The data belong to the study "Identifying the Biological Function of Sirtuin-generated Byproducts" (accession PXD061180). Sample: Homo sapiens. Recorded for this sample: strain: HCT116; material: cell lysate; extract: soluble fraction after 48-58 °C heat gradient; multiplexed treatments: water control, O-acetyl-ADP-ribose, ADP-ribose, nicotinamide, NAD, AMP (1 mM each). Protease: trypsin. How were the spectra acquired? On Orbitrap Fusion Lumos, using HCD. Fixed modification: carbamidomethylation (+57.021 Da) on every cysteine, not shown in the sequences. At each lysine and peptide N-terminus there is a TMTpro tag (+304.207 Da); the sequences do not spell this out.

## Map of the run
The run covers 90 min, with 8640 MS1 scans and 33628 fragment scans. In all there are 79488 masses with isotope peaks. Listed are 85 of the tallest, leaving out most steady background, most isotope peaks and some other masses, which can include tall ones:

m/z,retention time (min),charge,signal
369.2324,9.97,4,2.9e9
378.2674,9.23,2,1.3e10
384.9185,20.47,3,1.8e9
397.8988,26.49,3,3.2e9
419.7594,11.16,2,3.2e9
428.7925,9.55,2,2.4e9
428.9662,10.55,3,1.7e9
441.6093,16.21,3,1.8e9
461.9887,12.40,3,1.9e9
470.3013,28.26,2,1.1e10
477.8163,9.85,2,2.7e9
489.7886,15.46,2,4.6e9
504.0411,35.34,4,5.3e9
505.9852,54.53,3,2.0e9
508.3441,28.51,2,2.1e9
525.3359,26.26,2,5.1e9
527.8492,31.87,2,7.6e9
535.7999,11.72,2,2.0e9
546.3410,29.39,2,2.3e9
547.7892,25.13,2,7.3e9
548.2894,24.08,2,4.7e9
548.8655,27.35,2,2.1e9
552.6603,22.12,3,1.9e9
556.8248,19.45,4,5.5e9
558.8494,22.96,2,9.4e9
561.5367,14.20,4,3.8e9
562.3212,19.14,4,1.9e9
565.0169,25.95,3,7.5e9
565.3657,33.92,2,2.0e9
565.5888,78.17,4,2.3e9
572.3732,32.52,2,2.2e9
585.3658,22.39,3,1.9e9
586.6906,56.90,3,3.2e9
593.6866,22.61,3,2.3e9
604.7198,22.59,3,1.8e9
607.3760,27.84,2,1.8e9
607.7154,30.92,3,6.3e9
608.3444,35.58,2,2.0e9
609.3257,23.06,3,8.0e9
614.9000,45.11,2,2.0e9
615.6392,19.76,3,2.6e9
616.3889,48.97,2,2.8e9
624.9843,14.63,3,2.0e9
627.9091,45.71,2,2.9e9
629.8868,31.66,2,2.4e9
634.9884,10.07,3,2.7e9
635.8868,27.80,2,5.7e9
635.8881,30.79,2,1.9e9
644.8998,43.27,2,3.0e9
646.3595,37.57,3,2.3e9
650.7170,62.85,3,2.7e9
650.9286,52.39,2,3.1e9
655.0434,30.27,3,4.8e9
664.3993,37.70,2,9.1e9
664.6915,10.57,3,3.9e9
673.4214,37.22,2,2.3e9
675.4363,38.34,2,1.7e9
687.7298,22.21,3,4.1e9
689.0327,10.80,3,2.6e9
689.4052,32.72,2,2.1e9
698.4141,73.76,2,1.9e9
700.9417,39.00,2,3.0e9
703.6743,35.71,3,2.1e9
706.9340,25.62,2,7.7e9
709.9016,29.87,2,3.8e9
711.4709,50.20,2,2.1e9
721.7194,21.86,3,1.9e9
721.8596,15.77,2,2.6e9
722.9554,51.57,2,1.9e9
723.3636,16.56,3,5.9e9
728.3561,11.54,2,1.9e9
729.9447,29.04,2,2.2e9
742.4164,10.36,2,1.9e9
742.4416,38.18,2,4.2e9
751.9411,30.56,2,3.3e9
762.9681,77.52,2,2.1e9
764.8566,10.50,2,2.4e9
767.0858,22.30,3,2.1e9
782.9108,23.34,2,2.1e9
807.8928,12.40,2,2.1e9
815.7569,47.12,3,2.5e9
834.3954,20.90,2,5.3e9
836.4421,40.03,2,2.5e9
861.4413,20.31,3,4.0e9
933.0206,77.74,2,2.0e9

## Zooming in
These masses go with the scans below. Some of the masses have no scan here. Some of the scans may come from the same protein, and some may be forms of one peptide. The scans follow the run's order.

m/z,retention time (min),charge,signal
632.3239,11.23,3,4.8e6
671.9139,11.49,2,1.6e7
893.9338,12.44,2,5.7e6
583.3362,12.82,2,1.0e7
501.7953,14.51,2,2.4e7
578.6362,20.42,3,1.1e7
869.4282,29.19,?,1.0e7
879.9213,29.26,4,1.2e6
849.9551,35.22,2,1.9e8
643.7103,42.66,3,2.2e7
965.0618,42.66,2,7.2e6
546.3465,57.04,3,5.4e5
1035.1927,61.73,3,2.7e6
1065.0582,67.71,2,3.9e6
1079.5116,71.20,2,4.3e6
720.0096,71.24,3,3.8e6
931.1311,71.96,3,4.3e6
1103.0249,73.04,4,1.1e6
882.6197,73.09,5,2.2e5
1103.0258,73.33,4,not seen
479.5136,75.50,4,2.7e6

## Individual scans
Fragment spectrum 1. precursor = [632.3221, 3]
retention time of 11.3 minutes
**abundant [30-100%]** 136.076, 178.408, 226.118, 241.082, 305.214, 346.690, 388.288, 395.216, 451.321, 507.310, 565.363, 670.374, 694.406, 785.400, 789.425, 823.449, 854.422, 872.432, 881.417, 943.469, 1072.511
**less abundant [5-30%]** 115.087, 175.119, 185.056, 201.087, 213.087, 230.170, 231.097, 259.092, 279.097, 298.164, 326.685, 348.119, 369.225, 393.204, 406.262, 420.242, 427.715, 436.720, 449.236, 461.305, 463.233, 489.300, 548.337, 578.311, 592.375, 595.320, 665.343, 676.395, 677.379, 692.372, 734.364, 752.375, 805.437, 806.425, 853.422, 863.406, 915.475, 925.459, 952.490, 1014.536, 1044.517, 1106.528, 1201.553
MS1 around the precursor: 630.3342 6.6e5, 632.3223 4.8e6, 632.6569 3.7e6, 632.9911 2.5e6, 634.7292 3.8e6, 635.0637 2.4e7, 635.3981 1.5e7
Annotated peaks: imm Y 136.076, internal AE 201.087, internal EE-CO 231.097, internal EE-H2O 241.082, internal EE 259.092, internal YD 279.097, cleaved tag 305.214, b1 406.262, y1 451.321, b2-H2O 489.300, b2 507.310, y2-NH3 548.337, y2 565.363, b3 670.374, y3-H2O 676.395, y3-NH3 677.379, y3 694.406, b4 785.400, y4-H2O 805.437, y4-NH3 806.425, y4 823.449, b5-H2O 854.422, b5 872.432, a6 915.475, b6-H2O 925.459, b6 943.469, y5 952.490, a7 1044.517, b7 1072.511, b8 1201.553
Potential peptides:
1) TTYDSAEEENK (prob. 99%)

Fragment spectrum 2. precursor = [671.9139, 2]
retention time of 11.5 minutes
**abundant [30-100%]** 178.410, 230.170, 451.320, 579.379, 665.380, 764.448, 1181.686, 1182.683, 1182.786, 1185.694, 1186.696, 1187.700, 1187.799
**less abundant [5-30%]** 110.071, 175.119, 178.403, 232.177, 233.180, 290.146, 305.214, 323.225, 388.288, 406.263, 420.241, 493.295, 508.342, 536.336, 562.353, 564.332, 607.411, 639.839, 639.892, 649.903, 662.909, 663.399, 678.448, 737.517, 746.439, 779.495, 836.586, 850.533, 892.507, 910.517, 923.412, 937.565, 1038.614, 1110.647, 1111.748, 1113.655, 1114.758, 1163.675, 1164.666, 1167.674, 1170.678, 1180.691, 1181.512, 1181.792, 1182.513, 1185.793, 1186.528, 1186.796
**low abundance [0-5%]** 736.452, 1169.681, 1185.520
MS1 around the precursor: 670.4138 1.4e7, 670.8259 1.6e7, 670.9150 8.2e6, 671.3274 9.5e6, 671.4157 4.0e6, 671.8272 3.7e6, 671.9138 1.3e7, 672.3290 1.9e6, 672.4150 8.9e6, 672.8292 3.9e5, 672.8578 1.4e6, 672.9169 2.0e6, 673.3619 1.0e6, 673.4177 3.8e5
Annotated peaks: cleaved tag 305.214, b1 406.263, y1 451.320, b2 493.295, a3 536.336, y2-NH3 562.353, b3 564.332, y2 579.379, prec-H2O 2+ 662.909, prec-NH3 2+ 663.399, b4 665.380, y3 678.448, a5 736.452, b5-H2O 746.439, b5 764.448, y4 779.495, y5 850.533, b6 892.507, y6 937.565
Potential peptides:
1) TSATVQK (prob. 99%)

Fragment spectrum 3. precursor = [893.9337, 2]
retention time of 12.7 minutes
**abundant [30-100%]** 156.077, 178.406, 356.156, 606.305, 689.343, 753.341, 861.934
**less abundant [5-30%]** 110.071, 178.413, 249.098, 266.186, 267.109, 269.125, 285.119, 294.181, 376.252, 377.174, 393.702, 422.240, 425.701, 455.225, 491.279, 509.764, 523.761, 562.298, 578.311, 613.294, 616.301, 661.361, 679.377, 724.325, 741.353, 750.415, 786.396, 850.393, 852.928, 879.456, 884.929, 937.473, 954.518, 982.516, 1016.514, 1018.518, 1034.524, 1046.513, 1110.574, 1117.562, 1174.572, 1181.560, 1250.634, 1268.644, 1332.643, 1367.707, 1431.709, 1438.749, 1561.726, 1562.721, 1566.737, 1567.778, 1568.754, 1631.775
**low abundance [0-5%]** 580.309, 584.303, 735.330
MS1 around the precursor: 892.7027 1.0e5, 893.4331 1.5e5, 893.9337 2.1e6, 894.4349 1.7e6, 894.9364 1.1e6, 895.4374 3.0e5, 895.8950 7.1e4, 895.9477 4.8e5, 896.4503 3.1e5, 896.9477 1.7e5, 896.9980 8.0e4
Annotated peaks: imm H 110.071, y1 156.077, y2-H2O 267.109, y2 285.119, internal PPV 294.181, y3 356.156, b1 376.252, internal PPVQ 422.240, y4 455.225, b2 491.279, a3 578.311, internal PPVQGT 580.309, b3 606.305, y6 613.294, b4-CH4SO 689.343, y7-NH3 724.325, b4-H2O 735.330, y7 741.353, b4 753.341, b5-CH4SO 786.396, b5 850.393, prec-CH4SO 2+ 861.934, prec-H2O 2+ 884.929, y9 937.473, b7-CH4SO 982.516, y10-H2O 1016.514, a7 1018.518, y10 1034.524, b7 1046.513, b8-CH4SO 1110.574, y11-CH4SO 1117.562, b8 1174.572, y11 1181.560, b10-CH4SO 1268.644, b10 1332.643, b11-CH4SO 1367.707, b11 1431.709, b12-CH4SO 1438.749
Potential peptides:
1) ADDM(ox)PPVQGTVAEH (prob. 99%)

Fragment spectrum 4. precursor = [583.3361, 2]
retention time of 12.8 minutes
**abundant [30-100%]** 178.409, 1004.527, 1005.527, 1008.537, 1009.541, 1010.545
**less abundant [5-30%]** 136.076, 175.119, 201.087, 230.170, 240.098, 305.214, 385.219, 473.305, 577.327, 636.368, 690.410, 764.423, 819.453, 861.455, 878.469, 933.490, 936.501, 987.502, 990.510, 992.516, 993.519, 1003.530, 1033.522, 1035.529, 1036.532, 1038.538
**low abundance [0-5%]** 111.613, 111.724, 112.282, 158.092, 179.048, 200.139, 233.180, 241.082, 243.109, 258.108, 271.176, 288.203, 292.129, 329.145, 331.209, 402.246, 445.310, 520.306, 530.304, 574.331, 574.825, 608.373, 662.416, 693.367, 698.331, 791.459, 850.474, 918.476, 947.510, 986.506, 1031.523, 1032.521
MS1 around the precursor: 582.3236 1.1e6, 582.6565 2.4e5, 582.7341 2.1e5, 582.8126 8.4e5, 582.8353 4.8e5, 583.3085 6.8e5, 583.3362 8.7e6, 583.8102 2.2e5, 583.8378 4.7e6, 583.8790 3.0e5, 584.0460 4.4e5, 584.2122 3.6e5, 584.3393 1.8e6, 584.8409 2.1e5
Annotated peaks: imm Y 136.076, y1-NH3 158.092, y1 175.119, y2-NH3 271.176, y2 288.203, cleaved tag 305.214, y3-NH3 385.219, y3 402.246, a2 445.310, b2 473.305, y4 530.304, prec-H2O 2+ 574.331, prec-NH3 2+ 574.825, a3 608.373, b3 636.368, y5 693.367, b4 764.423, a5 850.474, b5 878.469
Potential peptides:
1) PAYQNLR (prob. 98%)

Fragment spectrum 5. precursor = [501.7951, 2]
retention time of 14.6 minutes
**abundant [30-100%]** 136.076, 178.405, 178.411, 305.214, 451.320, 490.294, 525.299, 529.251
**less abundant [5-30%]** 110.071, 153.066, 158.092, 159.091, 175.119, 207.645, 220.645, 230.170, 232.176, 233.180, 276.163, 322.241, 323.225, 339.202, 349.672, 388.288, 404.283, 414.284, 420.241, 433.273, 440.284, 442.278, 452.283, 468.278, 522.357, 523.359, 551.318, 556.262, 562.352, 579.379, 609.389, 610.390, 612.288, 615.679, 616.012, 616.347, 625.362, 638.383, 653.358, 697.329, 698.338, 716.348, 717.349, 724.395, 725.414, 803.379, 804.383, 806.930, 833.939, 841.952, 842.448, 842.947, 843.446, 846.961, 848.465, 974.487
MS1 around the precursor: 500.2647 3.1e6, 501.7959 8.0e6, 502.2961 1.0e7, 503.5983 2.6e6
Annotated peaks: -
Potential peptides: unassigned

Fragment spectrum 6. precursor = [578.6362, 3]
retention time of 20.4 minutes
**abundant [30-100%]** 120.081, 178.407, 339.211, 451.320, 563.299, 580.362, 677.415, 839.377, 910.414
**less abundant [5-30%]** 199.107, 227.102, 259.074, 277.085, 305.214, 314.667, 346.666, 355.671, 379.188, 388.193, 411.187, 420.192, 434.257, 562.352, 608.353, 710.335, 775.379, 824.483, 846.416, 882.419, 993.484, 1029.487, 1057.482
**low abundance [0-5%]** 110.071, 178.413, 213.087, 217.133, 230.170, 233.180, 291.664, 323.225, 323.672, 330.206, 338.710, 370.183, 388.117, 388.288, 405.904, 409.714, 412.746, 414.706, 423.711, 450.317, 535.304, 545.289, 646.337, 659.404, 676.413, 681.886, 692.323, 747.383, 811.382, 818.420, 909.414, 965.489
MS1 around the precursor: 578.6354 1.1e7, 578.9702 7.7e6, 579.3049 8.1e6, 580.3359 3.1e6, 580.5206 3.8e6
Annotated peaks: imm F 120.081, internal PE-CO 199.107, internal PE 227.102, internal EM(ox)-H2O 259.074, internal EM(ox) 277.085, cleaved tag 305.214, y3-H2O 2+ 330.206, y3 2+ 339.211, y4 2+ 412.746, b1 434.257, y1 451.320, a2 535.304, b2-H2O 545.289, y2-H2O 562.352, b2 563.299, y2 580.362, b3-CH4SO 646.337, y3-H2O 659.404, y3 677.415, b3-H2O 692.323, b3 710.335, b4-CH4SO 775.379, a4 811.382, y4 824.483, b4 839.377, b5-CH4SO 846.416, a5 882.419, b5 910.414, b6-CH4SO 993.484, a6 1029.487, b6 1057.482
Potential peptides:
1) EEM(ox)EAFPEK (prob. 99%)

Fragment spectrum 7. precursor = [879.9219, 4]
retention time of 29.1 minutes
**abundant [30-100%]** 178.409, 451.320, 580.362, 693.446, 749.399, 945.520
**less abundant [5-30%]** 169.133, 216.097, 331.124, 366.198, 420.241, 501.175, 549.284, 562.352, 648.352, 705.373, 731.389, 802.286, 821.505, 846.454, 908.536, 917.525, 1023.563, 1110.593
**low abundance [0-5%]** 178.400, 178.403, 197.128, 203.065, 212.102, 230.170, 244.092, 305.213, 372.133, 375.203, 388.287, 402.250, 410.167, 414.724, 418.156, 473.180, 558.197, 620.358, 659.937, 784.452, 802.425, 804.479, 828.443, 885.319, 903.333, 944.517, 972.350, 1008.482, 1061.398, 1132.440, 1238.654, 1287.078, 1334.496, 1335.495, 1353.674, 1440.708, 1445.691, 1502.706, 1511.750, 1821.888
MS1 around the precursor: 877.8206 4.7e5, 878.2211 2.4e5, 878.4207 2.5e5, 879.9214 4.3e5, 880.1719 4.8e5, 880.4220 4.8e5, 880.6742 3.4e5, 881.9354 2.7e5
Annotated peaks: internal PV-CO 169.133, internal PV 197.128, internal SD 203.065, internal PGG 212.102, internal QS 216.097, internal DQ 244.092, cleaved tag 305.213, internal SDQ 331.124, internal PGGC 372.133, y4-H2O 2+ 402.250, internal SDQS 418.156, b1 420.241, y1 451.320, internal PGGCE 501.175, b2 549.284, internal PGGCEG 558.197, y2-H2O 562.352, y2 580.362, a3 620.358, b3 648.352, y3 693.446, b4-H2O 731.389, b4 749.399, y4-NH3 804.479, y4 821.505, b5-H2O 828.443, b5 846.454, y5 908.536, a6 917.525, b6 945.520, y6 1023.563, y7 1110.593, y8 1238.654, y9 1353.674, y10 1440.708, b11 1445.691, b12 1502.706, y11 1511.750
Potential peptides:
1) DEVTPVPGGCEGPM(ox)TSAASDQSDSQLEK (prob. 99%)

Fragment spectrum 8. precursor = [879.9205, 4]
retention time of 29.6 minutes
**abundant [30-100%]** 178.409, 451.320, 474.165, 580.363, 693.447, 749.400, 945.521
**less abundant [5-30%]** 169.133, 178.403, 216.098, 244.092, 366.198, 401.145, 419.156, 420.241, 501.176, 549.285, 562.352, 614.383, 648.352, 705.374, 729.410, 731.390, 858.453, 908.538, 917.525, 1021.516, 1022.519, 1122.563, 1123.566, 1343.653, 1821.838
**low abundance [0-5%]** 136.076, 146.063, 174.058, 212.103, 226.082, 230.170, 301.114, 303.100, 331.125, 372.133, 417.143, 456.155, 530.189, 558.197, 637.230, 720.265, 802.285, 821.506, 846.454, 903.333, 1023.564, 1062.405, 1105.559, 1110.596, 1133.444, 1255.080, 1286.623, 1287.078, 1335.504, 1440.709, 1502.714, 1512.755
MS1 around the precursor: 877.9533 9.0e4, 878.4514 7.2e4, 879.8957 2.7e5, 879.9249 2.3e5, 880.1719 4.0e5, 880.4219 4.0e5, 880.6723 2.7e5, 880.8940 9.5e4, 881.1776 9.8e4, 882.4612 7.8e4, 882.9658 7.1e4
The same precursor as scan 7 and at about the same time. The peaks in common include that scan's y1, y2, y3, y4, y5, y6, y7 and y10.
Annotated peaks: internal PGG 212.103, internal QS 216.098, internal DQ 244.092, internal SDQ 331.125, internal PGGC 372.133, b1 420.241, y1 451.320, internal PGGCE 501.176, b2 549.285, internal PGGCEG 558.197, y2-H2O 562.352, y2 580.363, b3 648.352, y3 693.447, b4-H2O 731.390, b4 749.400, y4 821.506, b5 846.454, y5 908.538, a6 917.525, b6 945.521, y6 1023.564, y7 1110.596, y10 1440.709, b12 1502.714
Potential peptides:
1) DEVTPVPGGCEGPM(ox)TSAASDQSDSQLEK (prob. 99%)

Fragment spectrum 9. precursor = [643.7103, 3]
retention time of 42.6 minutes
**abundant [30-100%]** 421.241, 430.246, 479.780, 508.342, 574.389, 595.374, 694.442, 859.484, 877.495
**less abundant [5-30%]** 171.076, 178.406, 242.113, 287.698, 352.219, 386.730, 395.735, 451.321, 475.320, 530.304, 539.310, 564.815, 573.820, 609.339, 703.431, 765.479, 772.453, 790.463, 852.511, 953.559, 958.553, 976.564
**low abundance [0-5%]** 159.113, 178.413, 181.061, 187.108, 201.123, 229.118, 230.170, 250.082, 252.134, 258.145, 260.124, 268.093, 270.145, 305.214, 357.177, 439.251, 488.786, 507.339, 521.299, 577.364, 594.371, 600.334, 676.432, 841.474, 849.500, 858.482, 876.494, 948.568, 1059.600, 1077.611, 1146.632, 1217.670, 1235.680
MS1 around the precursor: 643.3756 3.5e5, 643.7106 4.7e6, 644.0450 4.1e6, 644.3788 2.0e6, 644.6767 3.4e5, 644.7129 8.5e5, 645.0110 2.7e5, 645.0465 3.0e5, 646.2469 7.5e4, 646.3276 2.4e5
Annotated peaks: internal SV-CO 159.113, internal SV 187.108, internal VT 201.123, internal VE 229.118, internal TSA-H2O 242.113, internal SAV 258.145, internal TSA 260.124, cleaved tag 305.214, y1 451.321, b2 475.320, y2 508.342, b3 574.389, y3-H2O 577.364, y3 595.374, y4-H2O 676.432, y4 694.442, b4 703.431, y5 765.479, b5-H2O 772.453, b5 790.463, a6 849.500, y6 852.511, b6-H2O 859.484, b6 877.495, a7 948.568, y7 953.559, b7-H2O 958.553, b7 976.564, b8-H2O 1059.600, b8 1077.611, b9-H2O 1146.632, b10-H2O 1217.670, b10 1235.680
Potential peptides:
1) GIVESSVTSAVSGK (prob. 99%)

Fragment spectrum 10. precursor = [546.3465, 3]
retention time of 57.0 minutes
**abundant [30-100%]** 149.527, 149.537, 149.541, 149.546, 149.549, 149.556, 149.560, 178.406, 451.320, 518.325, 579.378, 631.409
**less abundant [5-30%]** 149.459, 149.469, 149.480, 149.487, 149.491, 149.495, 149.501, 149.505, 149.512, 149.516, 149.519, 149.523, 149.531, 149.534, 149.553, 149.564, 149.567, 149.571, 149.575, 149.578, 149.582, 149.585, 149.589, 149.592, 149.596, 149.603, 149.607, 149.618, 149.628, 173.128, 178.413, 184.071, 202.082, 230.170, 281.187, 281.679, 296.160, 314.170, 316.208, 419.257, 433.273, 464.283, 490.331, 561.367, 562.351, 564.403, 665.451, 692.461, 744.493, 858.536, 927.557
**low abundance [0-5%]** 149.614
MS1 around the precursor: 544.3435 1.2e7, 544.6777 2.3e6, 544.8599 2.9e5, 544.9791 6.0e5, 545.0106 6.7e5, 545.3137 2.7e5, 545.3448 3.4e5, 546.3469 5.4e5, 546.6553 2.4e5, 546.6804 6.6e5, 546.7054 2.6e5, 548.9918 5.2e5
Annotated peaks: y2-NH3 2+ 281.679, b1 419.257, y1 451.320, a2 490.331, b2 518.325, y2-H2O 561.367, y2-NH3 562.351, y2 579.378, b3 631.409, y3 692.461, b4 744.493, b5 858.536, b6-H2O 927.557
Potential peptides:
1) NVLLNSLQK (prob. 99%)

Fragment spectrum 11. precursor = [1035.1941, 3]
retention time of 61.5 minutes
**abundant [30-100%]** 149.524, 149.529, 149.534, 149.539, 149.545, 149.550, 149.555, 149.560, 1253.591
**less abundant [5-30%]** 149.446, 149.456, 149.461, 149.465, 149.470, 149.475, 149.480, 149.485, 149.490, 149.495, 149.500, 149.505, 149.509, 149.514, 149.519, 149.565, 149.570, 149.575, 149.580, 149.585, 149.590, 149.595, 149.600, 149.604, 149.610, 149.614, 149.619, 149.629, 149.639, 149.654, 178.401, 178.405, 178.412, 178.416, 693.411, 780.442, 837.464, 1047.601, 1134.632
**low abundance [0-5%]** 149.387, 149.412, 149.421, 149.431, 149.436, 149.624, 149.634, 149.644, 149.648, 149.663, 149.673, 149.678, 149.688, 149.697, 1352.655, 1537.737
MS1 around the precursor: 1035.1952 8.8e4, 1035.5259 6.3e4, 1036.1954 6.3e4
Annotated peaks: b4 693.411, b5 780.442, b6 837.464, b8 1047.601, b9 1134.632, y10 1253.591, y11 1352.655, y13 1537.737
Potential peptides:
1) TSSISGPLSPAYTGQVPYNYNQLEGR (prob. 90%)

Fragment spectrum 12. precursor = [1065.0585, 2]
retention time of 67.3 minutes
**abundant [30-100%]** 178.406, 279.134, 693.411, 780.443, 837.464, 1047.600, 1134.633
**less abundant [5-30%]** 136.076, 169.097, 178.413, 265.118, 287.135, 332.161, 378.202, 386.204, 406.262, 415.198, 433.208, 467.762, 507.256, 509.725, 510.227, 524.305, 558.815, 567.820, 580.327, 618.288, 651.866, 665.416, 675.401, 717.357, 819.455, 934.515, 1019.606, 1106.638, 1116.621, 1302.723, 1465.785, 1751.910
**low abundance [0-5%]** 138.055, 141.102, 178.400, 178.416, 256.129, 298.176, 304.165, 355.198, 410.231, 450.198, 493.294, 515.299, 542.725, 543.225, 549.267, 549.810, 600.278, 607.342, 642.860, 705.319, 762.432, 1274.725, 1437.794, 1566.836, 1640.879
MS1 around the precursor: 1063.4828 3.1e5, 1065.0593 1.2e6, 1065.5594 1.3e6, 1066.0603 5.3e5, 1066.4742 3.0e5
Against scan 11, the neutral mass is about 974.46 Da lighter. The peaks in common include that scan's b4, b5, b6, b8 and b9. Moved by the same mass: scan 11's y10 to 279.134 (y2 here), y11 to 378.202 (y3 here).
Annotated peaks: imm Y 136.076, internal PA-CO 141.102, internal PA 169.097, internal SPA 256.129, internal YT 265.118, y2 279.134, internal TGQ 287.135, internal PLS 298.176, internal PAY 332.161, internal ISGP 355.198, y3 378.202, internal TGQV 386.204, b1 406.262, internal PAYT 433.208, internal YTGQ 450.198, b2 493.294, b3 580.327, internal PAYTGQ 618.288, a4 665.416, b4-H2O 675.401, b4 693.411, b5-H2O 762.432, b5 780.443, b6-H2O 819.455, b6 837.464, b7 934.515, a8 1019.606, b8 1047.600, a9 1106.638, b9-H2O 1116.621, b9 1134.633, a11 1274.725, b11 1302.723, a12 1437.794, b12 1465.785, b13 1566.836, b15 1751.910
Potential peptides:
1) TSSISGPLSPAYTGQVPY (prob. 99%)

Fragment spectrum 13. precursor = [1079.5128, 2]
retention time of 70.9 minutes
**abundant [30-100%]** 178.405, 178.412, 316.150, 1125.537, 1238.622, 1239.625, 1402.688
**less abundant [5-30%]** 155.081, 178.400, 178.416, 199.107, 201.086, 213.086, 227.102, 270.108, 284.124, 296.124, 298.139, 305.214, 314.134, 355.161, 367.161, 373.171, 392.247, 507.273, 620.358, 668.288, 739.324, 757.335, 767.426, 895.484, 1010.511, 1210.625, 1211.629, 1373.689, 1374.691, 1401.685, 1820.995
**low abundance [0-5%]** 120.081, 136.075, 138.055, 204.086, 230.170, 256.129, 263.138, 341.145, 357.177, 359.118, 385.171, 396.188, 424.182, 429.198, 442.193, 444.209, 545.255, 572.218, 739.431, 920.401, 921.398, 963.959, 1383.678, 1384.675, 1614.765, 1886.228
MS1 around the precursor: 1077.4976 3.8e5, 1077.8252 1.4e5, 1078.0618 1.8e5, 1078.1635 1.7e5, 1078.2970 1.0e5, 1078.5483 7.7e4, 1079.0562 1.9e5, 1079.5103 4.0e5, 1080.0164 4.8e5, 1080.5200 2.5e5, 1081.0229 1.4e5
Annotated peaks: imm F 120.081, imm Y 136.075, internal GP 155.081, internal PE-CO 199.107, y2-H2O 201.086, internal PD 213.086, internal PE 227.102, internal GPE 284.124, internal PDT-H2O 296.124, y3-H2O 298.139, cleaved tag 305.214, internal PDT 314.134, y3 316.150, y4-H2O 355.161, internal QDD 359.118, y4 373.171, internal PDTA 385.171, b1 392.247, internal PDTAG 442.193, y5 444.209, b2 507.273, y6 545.255, b3 620.358, y8-H2O 739.324, a4 739.431, y8 757.335, b4 767.426, b5 895.484, y9 920.401, y9 isotope 921.398, b6 1010.511, b7 1125.537, a8 1210.625, a8 isotope 1211.629, b8 1238.622, b8 isotope 1239.625, a9 1373.689, a9 isotope 1374.691, b9-H2O 1383.678, b9 1401.685, b9 isotope 1402.688
Potential peptides:
1) SDLFQDDLYPDTAGPEA (prob. 99%)

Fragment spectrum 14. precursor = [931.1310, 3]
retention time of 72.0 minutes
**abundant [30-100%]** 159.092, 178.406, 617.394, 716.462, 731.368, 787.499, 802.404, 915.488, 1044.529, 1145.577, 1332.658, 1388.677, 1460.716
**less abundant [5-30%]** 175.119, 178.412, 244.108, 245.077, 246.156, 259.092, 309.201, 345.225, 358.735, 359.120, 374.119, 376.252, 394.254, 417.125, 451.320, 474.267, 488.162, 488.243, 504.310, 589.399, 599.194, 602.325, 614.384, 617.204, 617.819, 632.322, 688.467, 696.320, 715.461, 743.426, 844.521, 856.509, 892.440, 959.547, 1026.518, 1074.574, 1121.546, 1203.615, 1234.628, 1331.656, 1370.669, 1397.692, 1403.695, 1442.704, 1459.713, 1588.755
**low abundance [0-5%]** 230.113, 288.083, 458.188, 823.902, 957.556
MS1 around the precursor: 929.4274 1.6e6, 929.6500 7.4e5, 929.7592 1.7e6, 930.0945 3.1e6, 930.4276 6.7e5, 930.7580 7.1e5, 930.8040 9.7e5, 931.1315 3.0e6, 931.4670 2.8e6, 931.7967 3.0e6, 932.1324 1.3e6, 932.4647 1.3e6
Annotated peaks: imm W 159.092, y1 175.119, internal GW 244.108, internal DE 245.077, y2 246.156, internal EE 259.092, internal GDD 288.083, y3 345.225, internal AGDD 359.120, internal DEE 374.119, b1 376.252, internal GDDE 417.125, internal AEQE 458.188, y4 474.267, b2 504.310, a3 589.399, y5 602.325, b3 617.394, a4 688.467, b4 716.462, y6 731.368, b5 787.499, y7 802.404, b6 844.521, y8 915.488, b7 959.547, y9-H2O 1026.518, y9 1044.529, b8 1074.574, y10 1145.577, b9 1203.615, y11 1331.656, b10 1332.658, y12-H2O 1370.669, y12 1388.677, b11 1403.695, b12-H2O 1442.704, y13 1459.713, b12 1460.716, y14 1588.755
Potential peptides:
1) AQLVAGDDEEAGWTELAEQEVAR (prob. 99%)

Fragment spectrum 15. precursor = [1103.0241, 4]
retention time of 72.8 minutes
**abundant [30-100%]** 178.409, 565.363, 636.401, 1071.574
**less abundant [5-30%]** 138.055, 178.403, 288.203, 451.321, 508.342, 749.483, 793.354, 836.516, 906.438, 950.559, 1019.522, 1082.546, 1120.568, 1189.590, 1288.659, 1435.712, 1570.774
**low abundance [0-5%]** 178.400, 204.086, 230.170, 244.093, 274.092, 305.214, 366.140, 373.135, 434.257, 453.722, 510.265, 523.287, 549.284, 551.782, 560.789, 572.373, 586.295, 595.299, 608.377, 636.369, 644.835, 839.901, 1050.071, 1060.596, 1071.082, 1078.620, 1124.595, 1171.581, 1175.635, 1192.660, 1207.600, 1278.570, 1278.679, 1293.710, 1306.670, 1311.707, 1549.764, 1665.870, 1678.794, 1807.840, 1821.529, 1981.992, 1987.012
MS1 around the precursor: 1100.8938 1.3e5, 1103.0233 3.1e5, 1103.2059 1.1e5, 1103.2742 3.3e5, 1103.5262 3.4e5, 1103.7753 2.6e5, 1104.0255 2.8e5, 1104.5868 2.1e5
Annotated peaks: internal EN 244.093, cleaved tag 305.214, internal ENE 373.135, b1 434.257, y1 451.321, y2 508.342, b2 549.284, y3 565.363, y4 636.401, y5 749.483, b4 793.354, y6 836.516, b5 906.438, y7 950.559, b6 1019.522, y8 1078.620, b7 1120.568, y9-NH3 1175.635, b8-H2O 1189.590, y9 1192.660, b8 1207.600, a9 1278.679, b9-H2O 1288.659, y10 1293.710, b9 1306.670, b10 1435.712, b11 1549.764, y14 1665.870, b12 1678.794, b13 1807.840
Potential peptides:
1) EDEDIITSVENEECDGLM(ox)ATTASGDITNQNSLAGGK (prob. 99%)

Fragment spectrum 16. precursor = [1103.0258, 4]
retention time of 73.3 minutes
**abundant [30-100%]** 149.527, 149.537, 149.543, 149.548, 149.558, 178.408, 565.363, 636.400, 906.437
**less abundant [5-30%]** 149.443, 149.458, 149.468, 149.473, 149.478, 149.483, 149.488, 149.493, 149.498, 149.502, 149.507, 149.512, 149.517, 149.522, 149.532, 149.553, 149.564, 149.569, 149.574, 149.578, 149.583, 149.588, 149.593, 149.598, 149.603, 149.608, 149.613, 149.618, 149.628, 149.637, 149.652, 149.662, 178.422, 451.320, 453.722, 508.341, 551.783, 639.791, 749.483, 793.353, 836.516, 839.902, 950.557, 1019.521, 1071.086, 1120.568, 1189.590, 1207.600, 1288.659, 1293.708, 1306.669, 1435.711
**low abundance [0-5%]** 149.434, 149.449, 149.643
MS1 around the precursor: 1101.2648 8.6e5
Same precursor as scan 15. Shared peaks include that scan's y1, y2, y3, y4, y5, y6, y7 and y10.
Annotated peaks: y1 451.320, y2 508.341, y3 565.363, y4 636.400, y5 749.483, b4 793.353, y6 836.516, b5 906.437, y7 950.557, b6 1019.521, b7 1120.568, b8-H2O 1189.590, b8 1207.600, b9-H2O 1288.659, y10 1293.708, b9 1306.669, b10 1435.711
Potential peptides:
1) EDEDIITSVENEECDGLM(ox)ATTASGDITNQNSLAGGK (prob. 90%)

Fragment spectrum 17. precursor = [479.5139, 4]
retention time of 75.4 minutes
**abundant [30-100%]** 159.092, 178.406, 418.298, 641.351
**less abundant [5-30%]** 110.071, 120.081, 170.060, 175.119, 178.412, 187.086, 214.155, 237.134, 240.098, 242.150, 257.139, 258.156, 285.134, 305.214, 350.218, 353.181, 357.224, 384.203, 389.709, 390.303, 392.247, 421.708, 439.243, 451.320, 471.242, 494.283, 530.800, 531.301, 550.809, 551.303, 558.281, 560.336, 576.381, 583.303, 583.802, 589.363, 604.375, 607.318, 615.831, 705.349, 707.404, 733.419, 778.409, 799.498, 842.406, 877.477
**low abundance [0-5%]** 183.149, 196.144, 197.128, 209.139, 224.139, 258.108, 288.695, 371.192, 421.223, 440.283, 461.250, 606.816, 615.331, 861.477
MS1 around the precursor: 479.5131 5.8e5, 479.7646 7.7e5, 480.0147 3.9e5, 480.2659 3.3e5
Annotated peaks: imm H 110.071, imm F 120.081, imm W 159.092, y1 175.119, internal VH-CO 209.139, internal QL-CO 214.155, internal VH 237.134, internal EQ-H2O 240.098, internal QL 242.150, internal HF-CO 257.139, internal EQ 258.108, y2-CH4SO 258.156, internal HF 285.134, cleaved tag 305.214, internal LVH 350.218, y5 2+ 353.181, y3-CH4SO 357.224, internal EQL 371.192, internal VHF 384.203, y6-CH4SO 2+ 389.709, a1 390.303, b1 418.298, y3 421.223, y6 2+ 421.708, y7-CH4SO 2+ 439.243, y7 2+ 471.242, y4-CH4SO 494.283, y4 558.281, a2 576.381, y9-NH3 2+ 583.303, y9-NH3 2+ isotope 583.802, b2 604.375, y5-CH4SO 641.351, y5 705.349, b3 733.419, y6-CH4SO 778.409, y6 842.406, b4 861.477, y7-CH4SO 877.477
Potential peptides:
1) LWEQLVHFHVM(ox)R (prob. 99%)

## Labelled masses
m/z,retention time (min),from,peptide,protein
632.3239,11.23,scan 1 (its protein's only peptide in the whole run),TTYDSAEEENK,CLSPN (rests on one peptide)
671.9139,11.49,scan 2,TSATVQK,BOD1L1
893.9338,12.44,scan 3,ADDM(ox)PPVQGTVAEH,BOD1L1
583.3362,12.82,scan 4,PAYQNLR,BOD1L1 (or a close relative)
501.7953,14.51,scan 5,unlabelled,-
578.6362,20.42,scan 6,EEM(ox)EAFPEK,PSMG4
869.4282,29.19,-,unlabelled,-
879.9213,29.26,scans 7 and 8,DEVTPVPGGCEGPM(ox)TSAASDQSDSQLEK,BOD1L1
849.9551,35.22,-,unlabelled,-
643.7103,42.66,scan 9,GIVESSVTSAVSGK,BOD1L1
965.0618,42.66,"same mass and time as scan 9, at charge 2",GIVESSVTSAVSGK,BOD1L1
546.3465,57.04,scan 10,NVLLNSLQK,BOD1L1
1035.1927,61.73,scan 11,TSSISGPLSPAYTGQVPYNYNQLEGR,SPTBN1
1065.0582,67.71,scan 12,TSSISGPLSPAYTGQVPY,SPTBN1
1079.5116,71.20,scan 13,SDLFQDDLYPDTAGPEA,CORO1B (or a close relative)
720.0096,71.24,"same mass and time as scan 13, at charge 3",SDLFQDDLYPDTAGPEA,CORO1B (or a close relative)
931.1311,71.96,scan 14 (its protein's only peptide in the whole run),AQLVAGDDEEAGWTELAEQEVAR,HPS6 (rests on one peptide)
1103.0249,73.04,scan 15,EDEDIITSVENEECDGLM(ox)ATTASGDITNQNSLAGGK,BOD1L1
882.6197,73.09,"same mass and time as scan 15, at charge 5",EDEDIITSVENEECDGLM(ox)ATTASGDITNQNSLAGGK,BOD1L1
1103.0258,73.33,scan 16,EDEDIITSVENEECDGLM(ox)ATTASGDITNQNSLAGGK,BOD1L1
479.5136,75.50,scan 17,LWEQLVHFHVM(ox)R,PSMG4

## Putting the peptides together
- Scans 2, 3, 4, 7, 8, 9, 10, 15 and 16: 7 peptides of Biorientation of chromosomes in cell division protein 1-like 1 (BOD1L1, Q8NFC6). These scans cover residues 82-88, 1158-1164, 1952-1993, 2030-2065, 2463-2471 and 2536-2549 of its 3051 residues. 1 of the peptides could also come from a close relative.
- Scans 6 and 17: 2 peptides of Proteasome assembly chaperone 4 (PSMG4, Q5JS54). These scans cover residues 21-32 and 114-122 of its 123 residues.
- Scans 11 and 12: 2 peptides of Isoform 2 of Spectrin beta chain, non-erythrocytic 1 (SPTBN1, Q01082-3). These scans cover residues 6-31 of its 2155 residues.